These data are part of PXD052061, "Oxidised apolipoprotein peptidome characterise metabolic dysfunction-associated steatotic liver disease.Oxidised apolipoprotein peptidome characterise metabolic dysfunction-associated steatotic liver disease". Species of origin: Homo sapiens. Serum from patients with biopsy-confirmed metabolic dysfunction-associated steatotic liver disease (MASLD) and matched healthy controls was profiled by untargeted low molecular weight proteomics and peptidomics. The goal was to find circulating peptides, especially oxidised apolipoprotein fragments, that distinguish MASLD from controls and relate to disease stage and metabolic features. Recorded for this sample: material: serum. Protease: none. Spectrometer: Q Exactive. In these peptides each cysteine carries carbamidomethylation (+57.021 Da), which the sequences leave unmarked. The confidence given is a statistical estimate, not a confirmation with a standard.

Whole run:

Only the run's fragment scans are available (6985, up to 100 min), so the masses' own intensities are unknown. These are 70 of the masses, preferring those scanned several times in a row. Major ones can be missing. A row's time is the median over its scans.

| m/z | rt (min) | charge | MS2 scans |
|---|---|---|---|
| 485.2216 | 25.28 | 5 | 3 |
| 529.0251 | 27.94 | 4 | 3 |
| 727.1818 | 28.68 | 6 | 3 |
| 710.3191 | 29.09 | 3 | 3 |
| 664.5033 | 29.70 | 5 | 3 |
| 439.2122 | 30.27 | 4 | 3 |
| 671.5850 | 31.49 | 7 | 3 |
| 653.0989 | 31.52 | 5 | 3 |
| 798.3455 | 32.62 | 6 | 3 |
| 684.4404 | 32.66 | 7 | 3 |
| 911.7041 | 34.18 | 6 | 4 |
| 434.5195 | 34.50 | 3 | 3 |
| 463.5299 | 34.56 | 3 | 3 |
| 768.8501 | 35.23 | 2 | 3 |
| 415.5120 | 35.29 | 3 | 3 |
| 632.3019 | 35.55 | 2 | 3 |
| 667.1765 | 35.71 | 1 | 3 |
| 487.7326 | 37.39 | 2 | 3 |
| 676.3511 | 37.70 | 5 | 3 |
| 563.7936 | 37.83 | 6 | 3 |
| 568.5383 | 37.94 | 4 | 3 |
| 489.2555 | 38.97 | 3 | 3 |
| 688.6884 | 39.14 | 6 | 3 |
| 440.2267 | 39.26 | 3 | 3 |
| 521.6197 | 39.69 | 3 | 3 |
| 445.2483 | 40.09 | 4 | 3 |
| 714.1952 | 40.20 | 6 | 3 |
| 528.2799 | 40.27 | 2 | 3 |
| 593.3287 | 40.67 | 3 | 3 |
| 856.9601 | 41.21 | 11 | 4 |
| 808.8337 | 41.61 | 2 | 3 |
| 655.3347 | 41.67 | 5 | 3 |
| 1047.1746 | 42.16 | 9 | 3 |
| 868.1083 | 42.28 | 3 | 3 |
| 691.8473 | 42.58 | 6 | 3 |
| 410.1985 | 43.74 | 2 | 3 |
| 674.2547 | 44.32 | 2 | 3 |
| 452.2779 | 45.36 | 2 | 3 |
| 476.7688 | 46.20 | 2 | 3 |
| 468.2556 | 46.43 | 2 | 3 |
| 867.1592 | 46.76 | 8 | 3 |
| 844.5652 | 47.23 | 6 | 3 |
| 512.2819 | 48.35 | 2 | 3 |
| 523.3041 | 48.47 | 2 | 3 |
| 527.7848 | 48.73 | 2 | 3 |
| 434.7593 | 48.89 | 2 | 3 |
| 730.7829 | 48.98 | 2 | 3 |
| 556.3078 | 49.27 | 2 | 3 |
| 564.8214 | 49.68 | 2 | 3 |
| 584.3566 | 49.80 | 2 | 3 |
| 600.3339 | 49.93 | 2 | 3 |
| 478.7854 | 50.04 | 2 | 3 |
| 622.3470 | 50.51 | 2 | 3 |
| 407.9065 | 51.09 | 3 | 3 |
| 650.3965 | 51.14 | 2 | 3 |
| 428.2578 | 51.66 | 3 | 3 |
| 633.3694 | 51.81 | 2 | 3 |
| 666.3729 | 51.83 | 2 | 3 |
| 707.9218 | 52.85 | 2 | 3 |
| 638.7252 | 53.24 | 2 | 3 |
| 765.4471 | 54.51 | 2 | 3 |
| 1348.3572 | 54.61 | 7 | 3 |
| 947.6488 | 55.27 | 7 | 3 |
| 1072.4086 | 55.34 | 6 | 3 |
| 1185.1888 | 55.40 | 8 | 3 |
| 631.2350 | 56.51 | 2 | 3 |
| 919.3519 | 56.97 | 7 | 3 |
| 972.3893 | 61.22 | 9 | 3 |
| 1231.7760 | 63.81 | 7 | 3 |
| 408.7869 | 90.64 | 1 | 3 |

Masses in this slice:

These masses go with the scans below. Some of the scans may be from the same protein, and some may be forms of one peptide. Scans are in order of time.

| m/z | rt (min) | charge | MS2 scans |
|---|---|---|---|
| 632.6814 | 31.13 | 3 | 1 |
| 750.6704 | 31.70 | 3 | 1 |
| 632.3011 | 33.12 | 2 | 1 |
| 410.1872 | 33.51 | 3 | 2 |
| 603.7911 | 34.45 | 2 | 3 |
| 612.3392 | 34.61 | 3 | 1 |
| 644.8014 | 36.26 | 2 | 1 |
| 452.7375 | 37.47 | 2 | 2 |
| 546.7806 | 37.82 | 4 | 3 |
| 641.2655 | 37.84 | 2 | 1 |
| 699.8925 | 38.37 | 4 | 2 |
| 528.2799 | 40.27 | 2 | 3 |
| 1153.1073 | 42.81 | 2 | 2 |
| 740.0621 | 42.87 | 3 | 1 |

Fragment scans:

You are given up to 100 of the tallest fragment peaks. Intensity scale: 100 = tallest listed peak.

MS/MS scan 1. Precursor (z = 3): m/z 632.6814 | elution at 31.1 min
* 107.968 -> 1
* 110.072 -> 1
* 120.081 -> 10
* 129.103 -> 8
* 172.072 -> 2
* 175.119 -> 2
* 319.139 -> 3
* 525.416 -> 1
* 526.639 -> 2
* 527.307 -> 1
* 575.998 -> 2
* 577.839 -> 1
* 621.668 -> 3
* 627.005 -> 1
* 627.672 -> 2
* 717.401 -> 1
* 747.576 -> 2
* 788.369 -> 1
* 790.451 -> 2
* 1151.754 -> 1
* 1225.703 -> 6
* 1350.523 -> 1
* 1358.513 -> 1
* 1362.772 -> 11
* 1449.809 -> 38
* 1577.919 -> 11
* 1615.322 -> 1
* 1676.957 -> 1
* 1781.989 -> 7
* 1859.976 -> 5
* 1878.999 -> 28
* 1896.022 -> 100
Candidate: NGFKSHALQLNNRQIR (99%)
Protein: Complement C4-A (C4A, P0C0L4) (or a close relative)
Ion assignments: immonium H = 110.072, immonium F = 120.081, b2 = 172.072, y1 = 175.119, b3 = 319.139, y13³⁺ = 526.639, y9²⁺ = 577.839, precursor-NH3³⁺ = 627.005, y10 = 1225.703, y11 = 1362.772, y12 = 1449.809, y13 = 1577.919, y15 = 1781.989, precursor = 1896.022

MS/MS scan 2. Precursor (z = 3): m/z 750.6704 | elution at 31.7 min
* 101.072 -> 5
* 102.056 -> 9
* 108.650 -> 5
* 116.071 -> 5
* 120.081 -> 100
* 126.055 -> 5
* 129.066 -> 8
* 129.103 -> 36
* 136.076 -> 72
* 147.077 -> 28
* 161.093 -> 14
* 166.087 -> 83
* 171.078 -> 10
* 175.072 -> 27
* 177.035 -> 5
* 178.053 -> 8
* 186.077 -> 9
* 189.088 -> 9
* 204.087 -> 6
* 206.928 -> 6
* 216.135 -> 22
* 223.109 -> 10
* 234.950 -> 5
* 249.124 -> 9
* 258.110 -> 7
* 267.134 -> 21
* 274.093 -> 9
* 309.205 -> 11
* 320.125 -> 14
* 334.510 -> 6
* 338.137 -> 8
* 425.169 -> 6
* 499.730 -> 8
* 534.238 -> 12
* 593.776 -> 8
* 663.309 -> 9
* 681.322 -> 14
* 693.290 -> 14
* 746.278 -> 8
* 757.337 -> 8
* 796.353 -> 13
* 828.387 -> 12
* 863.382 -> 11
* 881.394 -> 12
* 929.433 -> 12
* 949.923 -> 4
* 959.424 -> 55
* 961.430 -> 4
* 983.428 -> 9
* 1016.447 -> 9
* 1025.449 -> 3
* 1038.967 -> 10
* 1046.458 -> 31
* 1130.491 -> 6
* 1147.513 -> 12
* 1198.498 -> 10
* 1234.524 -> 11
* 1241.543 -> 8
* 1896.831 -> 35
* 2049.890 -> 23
Candidate: SSYSKQFTSSTSYNRGDSTF (99%)
Protein: Fibrinogen alpha chain (FGA, P02671)
Ion assignments: immonium Q = 101.072, immonium F = 120.081, immonium Y = 136.076, a2 = 147.077, TS-CO internal = 161.093, y1 = 166.087, TS-H2O internal = 171.078, b2 = 175.072, TS internal = 189.088, SK internal = 216.135, y2-H2O = 249.124, y2 = 267.134, b3-H2O = 320.125, b3 = 338.137, b4 = 425.169, b9-H2O²⁺ = 499.730, b11-H2O²⁺ = 593.776, b6-H2O = 663.309, b6 = 681.322, y7 = 796.353, b7 = 828.387, b8 = 929.433, y8 = 959.424, b18-H2O²⁺ = 983.428, y9 = 1046.458, y10-NH3 = 1130.491, y10 = 1147.513, y11 = 1234.524, b17 = 1896.831

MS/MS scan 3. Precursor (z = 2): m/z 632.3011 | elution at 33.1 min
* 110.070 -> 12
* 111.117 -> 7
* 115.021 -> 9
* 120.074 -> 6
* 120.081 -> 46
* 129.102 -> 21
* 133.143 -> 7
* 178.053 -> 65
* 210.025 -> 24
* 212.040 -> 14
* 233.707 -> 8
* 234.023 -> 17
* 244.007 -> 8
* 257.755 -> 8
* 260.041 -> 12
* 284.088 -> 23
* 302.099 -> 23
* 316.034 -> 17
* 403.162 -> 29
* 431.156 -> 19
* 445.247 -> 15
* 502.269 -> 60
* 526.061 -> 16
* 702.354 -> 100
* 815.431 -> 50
Candidate: EGDFLAEGGGVRG (90%)
Protein: Fibrinogen alpha chain (FGA, P02671)
Ion assignments: immonium F = 120.081, b3-H2O = 284.088, b3 = 302.099, b4-H2O = 431.156, y5 = 445.247, y6 = 502.269, y8 = 702.354, y9 = 815.431

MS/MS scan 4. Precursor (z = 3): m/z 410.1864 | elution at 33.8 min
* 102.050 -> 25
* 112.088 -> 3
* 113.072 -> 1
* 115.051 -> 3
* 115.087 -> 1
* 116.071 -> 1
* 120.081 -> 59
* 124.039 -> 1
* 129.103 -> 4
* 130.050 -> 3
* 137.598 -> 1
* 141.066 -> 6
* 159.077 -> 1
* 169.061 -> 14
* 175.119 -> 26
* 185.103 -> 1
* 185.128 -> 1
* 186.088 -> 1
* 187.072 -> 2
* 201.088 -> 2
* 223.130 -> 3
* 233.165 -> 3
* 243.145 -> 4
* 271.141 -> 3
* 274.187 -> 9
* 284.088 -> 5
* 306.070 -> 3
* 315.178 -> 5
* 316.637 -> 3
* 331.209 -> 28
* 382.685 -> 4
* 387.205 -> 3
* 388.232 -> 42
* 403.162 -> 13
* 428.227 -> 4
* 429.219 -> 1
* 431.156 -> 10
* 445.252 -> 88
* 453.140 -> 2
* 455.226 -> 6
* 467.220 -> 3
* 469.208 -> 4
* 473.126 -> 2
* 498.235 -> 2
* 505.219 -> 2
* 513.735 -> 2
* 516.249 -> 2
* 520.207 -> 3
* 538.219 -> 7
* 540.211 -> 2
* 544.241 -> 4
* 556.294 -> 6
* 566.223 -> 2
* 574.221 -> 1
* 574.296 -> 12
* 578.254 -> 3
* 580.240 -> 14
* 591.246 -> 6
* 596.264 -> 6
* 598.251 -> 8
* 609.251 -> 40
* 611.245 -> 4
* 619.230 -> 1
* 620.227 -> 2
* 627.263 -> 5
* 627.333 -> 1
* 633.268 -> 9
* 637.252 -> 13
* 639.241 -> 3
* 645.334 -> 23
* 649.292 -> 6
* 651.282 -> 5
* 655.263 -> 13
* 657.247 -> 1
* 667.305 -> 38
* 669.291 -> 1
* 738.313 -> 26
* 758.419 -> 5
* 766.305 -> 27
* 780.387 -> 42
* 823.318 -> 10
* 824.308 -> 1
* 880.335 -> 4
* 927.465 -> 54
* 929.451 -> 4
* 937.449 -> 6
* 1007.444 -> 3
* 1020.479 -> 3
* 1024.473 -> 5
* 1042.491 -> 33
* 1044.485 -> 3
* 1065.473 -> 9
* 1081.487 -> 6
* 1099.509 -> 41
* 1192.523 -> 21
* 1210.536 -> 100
Candidate: YM[Oxidation]CIAENRVG (95%)
Protein: Roundabout homolog 2 (ROBO2, Q9HCK4)
Ion assignments: immonium R-NH3 = 112.088, y4²⁺ = 223.130, y3 = 331.209, y4-NH3 = 428.227, y4 = 445.252, y5 = 574.296, a5 = 627.263, b5-H2O = 637.252, y6 = 645.334, b5 = 655.263, y7 = 758.419, b7-H2O = 880.335, y9 = 1065.473

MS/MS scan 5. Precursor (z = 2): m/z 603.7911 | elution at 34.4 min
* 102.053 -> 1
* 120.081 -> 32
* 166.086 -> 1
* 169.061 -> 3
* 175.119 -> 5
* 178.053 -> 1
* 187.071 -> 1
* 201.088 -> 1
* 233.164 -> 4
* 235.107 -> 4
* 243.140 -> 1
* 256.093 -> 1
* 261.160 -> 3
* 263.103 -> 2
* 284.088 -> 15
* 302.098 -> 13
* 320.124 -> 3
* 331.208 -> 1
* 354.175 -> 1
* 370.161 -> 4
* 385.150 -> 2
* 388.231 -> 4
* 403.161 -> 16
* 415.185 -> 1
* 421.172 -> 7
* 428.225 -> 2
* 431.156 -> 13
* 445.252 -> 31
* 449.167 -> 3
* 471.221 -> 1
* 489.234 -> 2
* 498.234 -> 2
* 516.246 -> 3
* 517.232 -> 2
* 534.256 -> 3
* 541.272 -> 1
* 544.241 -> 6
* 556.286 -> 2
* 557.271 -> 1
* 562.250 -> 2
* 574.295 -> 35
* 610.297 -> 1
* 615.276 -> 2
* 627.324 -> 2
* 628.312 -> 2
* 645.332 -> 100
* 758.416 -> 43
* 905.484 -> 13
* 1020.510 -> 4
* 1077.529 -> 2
Relative to scan 3, the neutral mass is about 57.02 Da lighter. Recurring here: that scan's b3. Moved by the same mass: that scan's y5 to 388.231 (y4 here), y6 to 445.252 (y5 here), y8 to 645.332 (y7 here), y9 to 758.416 (y8 here).
Candidate: EGDFLAEGGGVR (99%)
Protein: Fibrinogen alpha chain (FGA, P02671)
Ion assignments: a1 = 102.053, immonium F = 120.081, b2-H2O = 169.061, y1 = 175.119, b2 = 187.071, AE internal = 201.088, FL-CO internal = 233.164, DF-CO internal = 235.107, FL internal = 261.160, DF internal = 263.103, b3-H2O = 284.088, b3 = 302.098, GDF internal = 320.124, y3 = 331.208, y4 = 388.231, a4 = 421.172, y5-NH3 = 428.225, b4-H2O = 431.156, y5 = 445.252, b4 = 449.167, a5 = 534.256, b5-H2O = 544.241, y6-H2O = 556.286, y6-NH3 = 557.271, b5 = 562.250, y6 = 574.295, b6-H2O = 615.276, y7-H2O = 627.324, y7 = 645.332, y8 = 758.416, y9 = 905.484, y10 = 1020.510, y11 = 1077.529

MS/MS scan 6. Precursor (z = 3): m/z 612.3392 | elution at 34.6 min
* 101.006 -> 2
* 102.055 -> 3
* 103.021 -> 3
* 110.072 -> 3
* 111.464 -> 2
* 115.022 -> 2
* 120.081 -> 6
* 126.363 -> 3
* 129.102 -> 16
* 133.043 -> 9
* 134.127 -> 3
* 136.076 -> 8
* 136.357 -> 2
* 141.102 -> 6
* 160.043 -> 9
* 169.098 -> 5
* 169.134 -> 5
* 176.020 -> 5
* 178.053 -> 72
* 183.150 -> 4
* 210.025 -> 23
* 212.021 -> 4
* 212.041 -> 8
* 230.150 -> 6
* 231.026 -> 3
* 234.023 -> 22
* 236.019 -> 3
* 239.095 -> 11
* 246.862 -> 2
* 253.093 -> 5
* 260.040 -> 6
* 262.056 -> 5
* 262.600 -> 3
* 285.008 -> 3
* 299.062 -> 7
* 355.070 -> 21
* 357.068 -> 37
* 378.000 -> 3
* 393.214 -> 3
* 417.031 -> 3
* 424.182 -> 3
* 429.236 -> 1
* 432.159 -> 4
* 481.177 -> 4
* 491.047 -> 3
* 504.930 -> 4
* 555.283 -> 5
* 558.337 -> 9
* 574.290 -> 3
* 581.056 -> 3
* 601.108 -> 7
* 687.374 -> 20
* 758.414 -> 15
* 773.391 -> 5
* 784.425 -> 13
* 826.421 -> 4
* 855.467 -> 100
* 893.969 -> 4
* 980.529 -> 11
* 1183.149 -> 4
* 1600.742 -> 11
Candidate: TKPAASDLPVPAEGVRNI (90%)
Protein: Caldesmon (CALD1, Q05682)
Ion assignments: immonium E = 102.055, b2 = 230.150, y5 = 558.337, y6 = 687.374, y7 = 758.414, b8 = 784.425, y8 = 855.467, b10 = 980.529

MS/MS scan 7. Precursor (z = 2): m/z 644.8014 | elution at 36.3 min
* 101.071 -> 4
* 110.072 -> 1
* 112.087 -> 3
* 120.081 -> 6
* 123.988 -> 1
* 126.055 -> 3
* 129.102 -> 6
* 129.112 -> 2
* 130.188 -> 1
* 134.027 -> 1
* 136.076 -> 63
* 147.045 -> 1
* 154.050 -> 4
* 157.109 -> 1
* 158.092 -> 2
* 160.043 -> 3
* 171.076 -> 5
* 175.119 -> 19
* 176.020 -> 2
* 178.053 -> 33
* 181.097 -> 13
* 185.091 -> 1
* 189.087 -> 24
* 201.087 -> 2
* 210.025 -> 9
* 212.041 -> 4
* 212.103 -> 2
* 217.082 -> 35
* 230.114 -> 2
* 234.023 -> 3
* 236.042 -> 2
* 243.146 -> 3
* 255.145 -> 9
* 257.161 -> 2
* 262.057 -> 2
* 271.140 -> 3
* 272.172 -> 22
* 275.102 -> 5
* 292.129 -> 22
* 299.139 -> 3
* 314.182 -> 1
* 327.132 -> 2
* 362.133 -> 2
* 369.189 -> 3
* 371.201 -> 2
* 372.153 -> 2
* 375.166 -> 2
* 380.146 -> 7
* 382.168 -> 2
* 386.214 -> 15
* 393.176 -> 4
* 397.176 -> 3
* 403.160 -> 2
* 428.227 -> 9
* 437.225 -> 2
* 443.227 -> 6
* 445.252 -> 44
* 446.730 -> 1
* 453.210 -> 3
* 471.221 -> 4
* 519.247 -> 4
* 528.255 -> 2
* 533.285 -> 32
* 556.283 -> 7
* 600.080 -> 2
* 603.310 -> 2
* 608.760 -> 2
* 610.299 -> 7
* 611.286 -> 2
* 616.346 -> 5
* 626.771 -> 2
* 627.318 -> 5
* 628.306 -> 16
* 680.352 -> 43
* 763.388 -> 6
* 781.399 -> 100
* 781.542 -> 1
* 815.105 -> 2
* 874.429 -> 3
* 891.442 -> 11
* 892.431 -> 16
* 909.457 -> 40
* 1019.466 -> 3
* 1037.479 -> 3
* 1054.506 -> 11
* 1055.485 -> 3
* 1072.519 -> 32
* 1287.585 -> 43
Candidate: SEYQTFFNPR (99%)
Protein: Prothrombin (F2, P00734)
Ion assignments: immonium Q = 101.071, immonium R-NH3 = 112.087, immonium F = 120.081, immonium R = 129.112, immonium Y = 136.076, y1-H2O = 157.109, y1-NH3 = 158.092, y1 = 175.119, a2 = 189.087, NP internal = 212.103, b2 = 217.082, QT internal = 230.114, y2-NH3 = 255.145, y2 = 272.172, YQ internal = 292.129, b3-H2O = 362.133, y3-NH3 = 369.189, YQT-H2O internal = 375.166, b3 = 380.146, y3 = 386.214, YQT internal = 393.176, y8-NH3²⁺ = 528.255, y4 = 533.285, y5 = 680.352, y6-H2O = 763.388, y6 = 781.399, y7-H2O = 891.442, y7-NH3 = 892.431, y7 = 909.457, y8-H2O = 1054.506, y8-NH3 = 1055.485, y8 = 1072.519

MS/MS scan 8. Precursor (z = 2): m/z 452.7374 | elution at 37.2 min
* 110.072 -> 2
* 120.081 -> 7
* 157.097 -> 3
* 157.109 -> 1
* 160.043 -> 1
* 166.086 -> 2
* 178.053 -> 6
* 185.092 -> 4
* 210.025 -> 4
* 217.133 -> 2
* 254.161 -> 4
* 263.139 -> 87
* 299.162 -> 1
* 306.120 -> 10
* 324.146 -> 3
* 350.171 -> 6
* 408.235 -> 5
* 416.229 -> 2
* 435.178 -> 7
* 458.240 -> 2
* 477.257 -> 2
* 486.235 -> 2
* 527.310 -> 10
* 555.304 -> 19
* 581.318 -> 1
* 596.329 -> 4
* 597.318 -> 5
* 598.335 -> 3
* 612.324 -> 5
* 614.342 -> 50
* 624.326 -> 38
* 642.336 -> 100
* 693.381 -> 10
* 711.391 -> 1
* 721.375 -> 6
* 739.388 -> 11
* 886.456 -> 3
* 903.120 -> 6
Candidate: RPPGFSPF (90%)
Protein: Kininogen-1 (KNG1, P01042)
Ion assignments: immonium F = 120.081, SP-CO internal = 157.097, y1 = 166.086, SP internal = 185.092, b2 = 254.161, y2 = 263.139, y3 = 350.171, b4 = 408.235, PPGFS internal = 486.235, a5 = 527.310, b5 = 555.304, a6 = 614.342, b6-H2O = 624.326, b6 = 642.336, a7 = 711.391, b7-H2O = 721.375, b7 = 739.388

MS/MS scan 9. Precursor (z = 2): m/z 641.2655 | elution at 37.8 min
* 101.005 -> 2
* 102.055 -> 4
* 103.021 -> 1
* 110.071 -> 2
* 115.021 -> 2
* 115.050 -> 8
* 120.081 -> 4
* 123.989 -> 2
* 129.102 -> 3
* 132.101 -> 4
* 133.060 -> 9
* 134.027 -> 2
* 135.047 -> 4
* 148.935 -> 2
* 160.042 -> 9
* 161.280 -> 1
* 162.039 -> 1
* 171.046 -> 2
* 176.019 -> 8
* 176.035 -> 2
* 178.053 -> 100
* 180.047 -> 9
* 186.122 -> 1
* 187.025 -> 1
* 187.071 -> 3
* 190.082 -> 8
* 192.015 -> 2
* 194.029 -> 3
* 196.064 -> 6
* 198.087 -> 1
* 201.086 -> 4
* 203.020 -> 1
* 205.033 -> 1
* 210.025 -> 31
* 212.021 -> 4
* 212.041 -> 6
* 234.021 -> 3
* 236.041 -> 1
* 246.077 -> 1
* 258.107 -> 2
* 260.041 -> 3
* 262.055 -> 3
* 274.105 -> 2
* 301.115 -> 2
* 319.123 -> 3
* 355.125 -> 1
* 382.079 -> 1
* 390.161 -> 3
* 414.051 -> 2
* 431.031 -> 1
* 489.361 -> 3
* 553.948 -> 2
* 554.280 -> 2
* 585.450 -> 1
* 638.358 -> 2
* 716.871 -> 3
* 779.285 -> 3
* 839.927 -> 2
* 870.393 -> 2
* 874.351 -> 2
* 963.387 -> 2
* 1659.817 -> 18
Candidate: ADSGEGDFLAEGGG (90%)
Protein: Fibrinogen alpha chain (FGA, P02671)
Ion assignments: immonium E = 102.055, y2-H2O = 115.050, immonium F = 120.081, y2 = 133.060, b2 = 187.071, y3 = 190.082, b3 = 274.105, y4-H2O = 301.115, y4 = 319.123, y5 = 390.161, b8 = 779.285, b9-H2O = 874.351

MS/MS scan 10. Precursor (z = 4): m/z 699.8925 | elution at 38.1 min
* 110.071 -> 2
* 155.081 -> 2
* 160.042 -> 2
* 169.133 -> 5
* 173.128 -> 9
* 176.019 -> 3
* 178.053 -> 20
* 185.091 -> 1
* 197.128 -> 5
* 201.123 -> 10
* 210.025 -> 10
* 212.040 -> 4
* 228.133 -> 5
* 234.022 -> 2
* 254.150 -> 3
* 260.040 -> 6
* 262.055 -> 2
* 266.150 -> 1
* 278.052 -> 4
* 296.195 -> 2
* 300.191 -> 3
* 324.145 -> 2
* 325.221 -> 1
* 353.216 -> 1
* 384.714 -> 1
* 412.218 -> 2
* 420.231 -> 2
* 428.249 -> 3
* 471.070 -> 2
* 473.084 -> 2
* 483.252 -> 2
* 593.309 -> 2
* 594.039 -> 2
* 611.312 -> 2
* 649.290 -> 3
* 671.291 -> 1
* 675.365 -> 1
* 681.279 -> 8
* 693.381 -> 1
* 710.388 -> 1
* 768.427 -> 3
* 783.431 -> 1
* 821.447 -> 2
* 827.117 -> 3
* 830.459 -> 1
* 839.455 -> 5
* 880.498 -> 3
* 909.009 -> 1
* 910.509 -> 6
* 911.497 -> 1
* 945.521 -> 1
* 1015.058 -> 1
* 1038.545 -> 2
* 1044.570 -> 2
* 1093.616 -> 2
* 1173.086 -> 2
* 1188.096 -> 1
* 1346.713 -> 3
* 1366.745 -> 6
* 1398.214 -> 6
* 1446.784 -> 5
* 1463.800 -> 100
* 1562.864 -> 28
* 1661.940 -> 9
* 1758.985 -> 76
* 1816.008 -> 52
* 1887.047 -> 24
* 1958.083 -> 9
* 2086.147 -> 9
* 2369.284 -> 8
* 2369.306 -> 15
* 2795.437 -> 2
Candidate: INQELIQAKKLLQDISEARCKGLQ (60%)
Protein: E3 ubiquitin-protein ligase RNF213 (RNF213, Q63HN8), if the peptide is right
Ion assignments: b2 = 228.133, y4-NH3 = 428.249, b6-H2O = 693.381, b7-H2O = 821.447, b7 = 839.455, b8 = 910.509, y15 = 1758.985, y16 = 1887.047, y17 = 1958.083, y18 = 2086.147

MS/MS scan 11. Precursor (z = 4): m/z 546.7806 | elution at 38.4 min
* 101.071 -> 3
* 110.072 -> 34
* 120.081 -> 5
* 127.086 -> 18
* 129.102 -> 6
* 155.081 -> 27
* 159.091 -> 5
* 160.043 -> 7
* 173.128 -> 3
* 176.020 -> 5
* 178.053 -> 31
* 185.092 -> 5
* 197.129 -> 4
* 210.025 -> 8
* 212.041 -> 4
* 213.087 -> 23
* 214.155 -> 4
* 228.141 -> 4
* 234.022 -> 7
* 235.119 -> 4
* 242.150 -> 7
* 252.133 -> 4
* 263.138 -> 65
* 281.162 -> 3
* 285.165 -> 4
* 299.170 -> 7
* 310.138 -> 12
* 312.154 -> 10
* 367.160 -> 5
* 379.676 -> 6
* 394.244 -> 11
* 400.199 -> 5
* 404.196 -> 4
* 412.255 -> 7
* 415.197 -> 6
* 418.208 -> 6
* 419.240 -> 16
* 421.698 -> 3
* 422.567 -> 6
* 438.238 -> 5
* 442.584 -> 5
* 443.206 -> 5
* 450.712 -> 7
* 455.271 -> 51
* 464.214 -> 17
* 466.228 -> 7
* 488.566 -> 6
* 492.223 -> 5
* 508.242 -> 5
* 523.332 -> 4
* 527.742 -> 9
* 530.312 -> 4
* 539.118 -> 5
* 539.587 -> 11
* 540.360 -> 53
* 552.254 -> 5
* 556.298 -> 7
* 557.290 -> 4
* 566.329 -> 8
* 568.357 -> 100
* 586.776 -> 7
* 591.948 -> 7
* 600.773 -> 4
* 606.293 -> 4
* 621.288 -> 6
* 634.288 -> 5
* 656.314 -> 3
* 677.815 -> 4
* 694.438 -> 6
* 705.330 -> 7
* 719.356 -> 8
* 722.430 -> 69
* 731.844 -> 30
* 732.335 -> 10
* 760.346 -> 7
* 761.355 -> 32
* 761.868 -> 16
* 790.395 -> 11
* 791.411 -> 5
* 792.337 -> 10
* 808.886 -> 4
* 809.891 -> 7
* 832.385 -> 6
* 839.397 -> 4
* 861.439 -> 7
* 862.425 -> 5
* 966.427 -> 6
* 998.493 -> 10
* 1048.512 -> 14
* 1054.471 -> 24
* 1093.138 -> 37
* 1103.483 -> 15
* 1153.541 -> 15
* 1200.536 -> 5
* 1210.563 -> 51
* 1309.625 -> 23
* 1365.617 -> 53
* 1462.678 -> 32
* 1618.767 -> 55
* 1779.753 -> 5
Candidate: RQLGLPGPPDVPDHAAYHPF (98%)
Protein: Inter-alpha-trypsin inhibitor heavy chain H4 (ITIH4, Q14624)
Ion assignments: immonium Q = 101.071, immonium H = 110.072, immonium F = 120.081, PG-CO internal = 127.086, PG internal = 155.081, PD-CO internal = 185.092, VP internal = 197.129, PD internal = 213.087, QL-CO internal = 214.155, b4²⁺ = 228.141, HP internal = 235.119, QL internal = 242.150, PGP internal = 252.133, y2 = 263.138, b2 = 285.165, QLG internal = 299.170, PPD internal = 310.138, PDV internal = 312.154, GPPD internal = 367.160, y3 = 400.199, QLGL internal = 412.255, y7²⁺ = 421.698, b4-NH3 = 438.238, HAAY internal = 443.206, b4 = 455.271, PGPPD internal = 464.214, PDHAA internal = 492.223, y9²⁺ = 527.742, y15³⁺ = 539.587, a5 = 540.360, b5 = 568.357, PPDVPD internal = 621.288, y5 = 634.288, a7 = 694.438, y6 = 705.330, b7 = 722.430, y13²⁺ = 731.844, y14²⁺ = 760.346, y15²⁺ = 808.886, y9 = 1054.471, y10 = 1153.541, y12 = 1365.617, y13 = 1462.678

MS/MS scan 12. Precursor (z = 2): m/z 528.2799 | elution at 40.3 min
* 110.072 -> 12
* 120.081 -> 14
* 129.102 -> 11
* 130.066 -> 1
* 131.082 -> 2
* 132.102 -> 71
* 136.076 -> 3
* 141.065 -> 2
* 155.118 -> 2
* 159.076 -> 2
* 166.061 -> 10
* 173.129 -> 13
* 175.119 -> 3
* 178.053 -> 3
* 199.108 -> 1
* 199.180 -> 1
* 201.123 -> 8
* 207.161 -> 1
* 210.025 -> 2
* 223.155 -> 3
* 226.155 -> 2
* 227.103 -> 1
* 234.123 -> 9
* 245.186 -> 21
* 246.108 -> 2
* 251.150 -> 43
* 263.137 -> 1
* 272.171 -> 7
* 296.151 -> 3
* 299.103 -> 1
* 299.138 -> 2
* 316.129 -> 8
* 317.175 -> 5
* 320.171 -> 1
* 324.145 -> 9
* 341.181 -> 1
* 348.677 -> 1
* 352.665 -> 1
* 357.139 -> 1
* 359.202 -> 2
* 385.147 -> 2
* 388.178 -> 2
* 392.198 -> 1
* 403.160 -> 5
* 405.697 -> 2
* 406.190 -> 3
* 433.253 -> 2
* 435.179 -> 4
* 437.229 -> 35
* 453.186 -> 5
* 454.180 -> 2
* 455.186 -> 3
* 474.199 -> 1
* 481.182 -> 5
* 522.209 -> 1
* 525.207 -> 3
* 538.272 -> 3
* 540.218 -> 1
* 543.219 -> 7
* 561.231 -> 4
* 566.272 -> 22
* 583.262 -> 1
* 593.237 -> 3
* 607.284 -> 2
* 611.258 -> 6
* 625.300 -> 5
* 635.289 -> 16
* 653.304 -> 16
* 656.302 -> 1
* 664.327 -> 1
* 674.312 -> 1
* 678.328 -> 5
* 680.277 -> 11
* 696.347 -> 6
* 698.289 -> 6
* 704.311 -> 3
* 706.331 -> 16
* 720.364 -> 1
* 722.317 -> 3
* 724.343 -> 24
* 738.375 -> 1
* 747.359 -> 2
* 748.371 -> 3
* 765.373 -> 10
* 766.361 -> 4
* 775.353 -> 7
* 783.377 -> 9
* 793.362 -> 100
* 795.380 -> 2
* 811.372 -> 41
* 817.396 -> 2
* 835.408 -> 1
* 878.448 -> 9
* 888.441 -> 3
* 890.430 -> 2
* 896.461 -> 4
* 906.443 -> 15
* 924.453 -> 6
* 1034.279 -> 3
Candidate: IHWESASLL (95%)
Protein: Complement C3 (C3, P01024)
Ion assignments: immonium H = 110.072, SA-CO internal = 131.082, y1 = 132.102, SA-H2O internal = 141.065, SA internal = 159.076, SL-CO internal = 173.129, SL internal = 201.123, a2 = 223.155, y2 = 245.186, SAS internal = 246.108, b2 = 251.150, HW-CO internal = 296.151, WE internal = 316.129, HW internal = 324.145, WES internal = 403.160, b7²⁺ = 406.190, HWE-H2O internal = 435.179, b3 = 437.229, HWE internal = 453.186, WESA internal = 474.199, HWES internal = 540.218, b4 = 566.272, b5-H2O = 635.289, b5 = 653.304, a6 = 696.347, b6-H2O = 706.331, b6 = 724.343, a7 = 783.377, b7-H2O = 793.362, b7 = 811.372, a8 = 896.461, b8-H2O = 906.443, b8 = 924.453

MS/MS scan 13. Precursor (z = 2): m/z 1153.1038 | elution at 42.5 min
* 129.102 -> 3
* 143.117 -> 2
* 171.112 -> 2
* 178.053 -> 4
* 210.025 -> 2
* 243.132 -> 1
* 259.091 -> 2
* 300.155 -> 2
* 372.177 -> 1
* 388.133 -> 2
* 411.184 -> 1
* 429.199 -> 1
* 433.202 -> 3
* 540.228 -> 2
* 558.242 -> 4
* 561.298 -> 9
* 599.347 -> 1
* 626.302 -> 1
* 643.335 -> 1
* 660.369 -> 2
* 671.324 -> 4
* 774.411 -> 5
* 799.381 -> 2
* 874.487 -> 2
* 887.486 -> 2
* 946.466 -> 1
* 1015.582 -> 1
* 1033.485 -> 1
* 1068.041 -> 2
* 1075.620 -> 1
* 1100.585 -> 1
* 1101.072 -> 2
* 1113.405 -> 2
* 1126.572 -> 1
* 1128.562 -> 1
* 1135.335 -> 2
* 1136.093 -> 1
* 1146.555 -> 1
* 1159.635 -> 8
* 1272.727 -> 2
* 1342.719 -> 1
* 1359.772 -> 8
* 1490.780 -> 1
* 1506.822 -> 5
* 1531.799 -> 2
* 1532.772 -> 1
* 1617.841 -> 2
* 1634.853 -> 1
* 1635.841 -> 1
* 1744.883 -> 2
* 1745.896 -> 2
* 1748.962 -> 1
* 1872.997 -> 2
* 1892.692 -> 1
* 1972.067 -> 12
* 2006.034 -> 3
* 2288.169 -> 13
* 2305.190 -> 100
Candidate: GLEEELQFSLGSKINVKVGGNS (99%)
Protein: Complement C4-A (C4A, P0C0L4) (or a close relative)
Ion assignments: a2 = 143.117, b2 = 171.112, b3 = 300.155, LEE internal = 372.177, EEE internal = 388.133, b4-H2O = 411.184, b4 = 429.199, y5 = 433.202, b5-H2O = 540.228, b5 = 558.242, y6 = 561.298, y7-NH3 = 643.335, y7 = 660.369, b6 = 671.324, y8 = 774.411, b7 = 799.381, y17²⁺ = 874.487, y9 = 887.486, b8 = 946.466, y10 = 1015.582, b9 = 1033.485, y20²⁺ = 1068.041, b21²⁺ = 1100.585, b10-H2O = 1128.562, b10 = 1146.555, y12 = 1159.635, y13 = 1272.727, y14-NH3 = 1342.719, y14 = 1359.772, y15 = 1506.822, b14 = 1531.799, y16-NH3 = 1617.841, b16 = 1744.883, b16 13C = 1745.896, b17 = 1872.997, b18 = 1972.067, y19 = 2006.034, precursor = 2305.190

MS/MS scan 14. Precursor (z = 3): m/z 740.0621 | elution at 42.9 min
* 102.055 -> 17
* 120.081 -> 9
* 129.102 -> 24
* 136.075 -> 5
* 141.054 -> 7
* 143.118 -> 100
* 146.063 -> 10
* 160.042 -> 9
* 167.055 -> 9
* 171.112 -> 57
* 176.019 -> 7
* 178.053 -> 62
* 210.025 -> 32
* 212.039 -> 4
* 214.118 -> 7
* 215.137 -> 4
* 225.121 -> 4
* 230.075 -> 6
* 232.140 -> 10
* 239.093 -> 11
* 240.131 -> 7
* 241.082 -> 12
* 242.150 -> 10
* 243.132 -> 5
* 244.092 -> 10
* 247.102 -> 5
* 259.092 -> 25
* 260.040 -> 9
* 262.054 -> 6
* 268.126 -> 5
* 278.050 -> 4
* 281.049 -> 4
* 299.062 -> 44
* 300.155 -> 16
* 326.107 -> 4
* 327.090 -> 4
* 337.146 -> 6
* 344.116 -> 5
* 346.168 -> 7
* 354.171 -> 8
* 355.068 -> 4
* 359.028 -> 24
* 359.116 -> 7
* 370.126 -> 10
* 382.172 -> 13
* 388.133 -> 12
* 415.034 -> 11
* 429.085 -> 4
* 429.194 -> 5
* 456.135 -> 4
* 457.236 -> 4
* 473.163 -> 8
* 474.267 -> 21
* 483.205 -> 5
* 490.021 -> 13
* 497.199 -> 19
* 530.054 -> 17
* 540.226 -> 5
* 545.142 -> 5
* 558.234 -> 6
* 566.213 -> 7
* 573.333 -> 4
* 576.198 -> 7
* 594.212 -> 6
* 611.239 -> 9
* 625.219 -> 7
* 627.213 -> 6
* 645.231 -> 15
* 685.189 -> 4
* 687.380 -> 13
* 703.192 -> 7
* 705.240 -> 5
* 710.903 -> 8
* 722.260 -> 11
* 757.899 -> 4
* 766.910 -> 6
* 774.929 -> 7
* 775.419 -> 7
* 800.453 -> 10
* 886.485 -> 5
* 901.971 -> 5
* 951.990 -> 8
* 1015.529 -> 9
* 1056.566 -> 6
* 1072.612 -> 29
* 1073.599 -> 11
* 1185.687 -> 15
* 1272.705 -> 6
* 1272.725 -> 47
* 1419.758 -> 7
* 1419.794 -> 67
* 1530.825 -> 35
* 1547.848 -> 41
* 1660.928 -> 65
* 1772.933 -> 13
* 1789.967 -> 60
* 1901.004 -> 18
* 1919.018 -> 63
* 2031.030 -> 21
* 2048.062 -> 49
Compared with scan 13, the neutral mass is about 87.03 Da lighter. The peaks in common include scan 13's b2, b3, b4 and b5. Moved by the same mass: scan 13's y5 to 346.168 (y4 here), y6 to 474.267 (y5 here), y7 to 573.333 (y6 here), y8 to 687.380 (y7 here), y9 to 800.453 (y8 here).
Candidate: GLEEELQFSLGSKINVKVGGN (99%)
Protein: Complement C4-A (C4A, P0C0L4) (or a close relative)
Ion assignments: immonium E = 102.055, immonium F = 120.081, a2 = 143.118, b2 = 171.112, NV internal = 214.118, LE-CO internal = 215.137, LE-H2O internal = 225.121, y3-NH3 = 230.075, EE-H2O internal = 241.082, LQ internal = 242.150, LE internal = 243.132, y3 = 247.102, EE internal = 259.092, b3 = 300.155, y4 = 346.168, EEE-H2O internal = 370.126, EEE internal = 388.133, b4 = 429.194, y5-NH3 = 457.236, y5 = 474.267, b5-H2O = 540.226, b5 = 558.234, y6 = 573.333, y7 = 687.380, b14-NH3²⁺ = 757.899, y8 = 800.453, y17-H2O²⁺ = 886.485, y19-H2O²⁺ = 1015.529, y11 = 1072.612, y12 = 1185.687, y13 = 1272.725, y14 = 1419.794, y15-NH3 = 1530.825, y15 = 1547.848, y16 = 1660.928, y17-NH3 = 1772.933, y17 = 1789.967, y18-H2O = 1901.004, y18 = 1919.018, y19-NH3 = 2031.030, y19 = 2048.062

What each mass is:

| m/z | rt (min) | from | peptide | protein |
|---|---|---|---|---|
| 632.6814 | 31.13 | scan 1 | NGFKSHALQLNNRQIR | C4A (or a close relative) |
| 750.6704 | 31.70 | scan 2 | SSYSKQFTSSTSYNRGDSTF | FGA |
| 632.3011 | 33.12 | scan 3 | EGDFLAEGGGVRG | FGA |
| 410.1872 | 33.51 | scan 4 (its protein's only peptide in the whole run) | YM[Oxidation]CIAENRVG | ROBO2 (rests on one peptide) |
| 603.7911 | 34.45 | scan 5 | EGDFLAEGGGVR | FGA |
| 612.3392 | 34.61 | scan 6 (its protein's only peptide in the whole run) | TKPAASDLPVPAEGVRNI | CALD1 (rests on one peptide) |
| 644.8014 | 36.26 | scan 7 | SEYQTFFNPR | F2 |
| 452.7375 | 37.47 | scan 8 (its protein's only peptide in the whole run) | RPPGFSPF | KNG1 (rests on one peptide) |
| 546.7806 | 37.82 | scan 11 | RQLGLPGPPDVPDHAAYHPF | ITIH4 |
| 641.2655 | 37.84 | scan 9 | ADSGEGDFLAEGGG | FGA |
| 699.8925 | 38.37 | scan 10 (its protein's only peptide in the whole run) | INQELIQAKKLLQDISEARCKGLQ (uncertain) | RNF213, if the peptide is right (rests on one peptide) |
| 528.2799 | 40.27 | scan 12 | IHWESASLL | C3 |
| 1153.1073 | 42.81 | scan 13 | GLEEELQFSLGSKINVKVGGNS | C4A (or a close relative) |
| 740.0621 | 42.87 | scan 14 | GLEEELQFSLGSKINVKVGGN | C4A (or a close relative) |

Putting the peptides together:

- Scans 1, 13 and 14: 3 peptides of Complement C4-A (C4A, P0C0L4). These scans cover residues 1337-1374 of its 1744 residues. Each could also come from a close relative.
- Scans 2, 3, 5 and 9: 4 peptides of Fibrinogen alpha chain (FGA, P02671). These scans cover residues 20-36 and 577-596 of its 866 residues.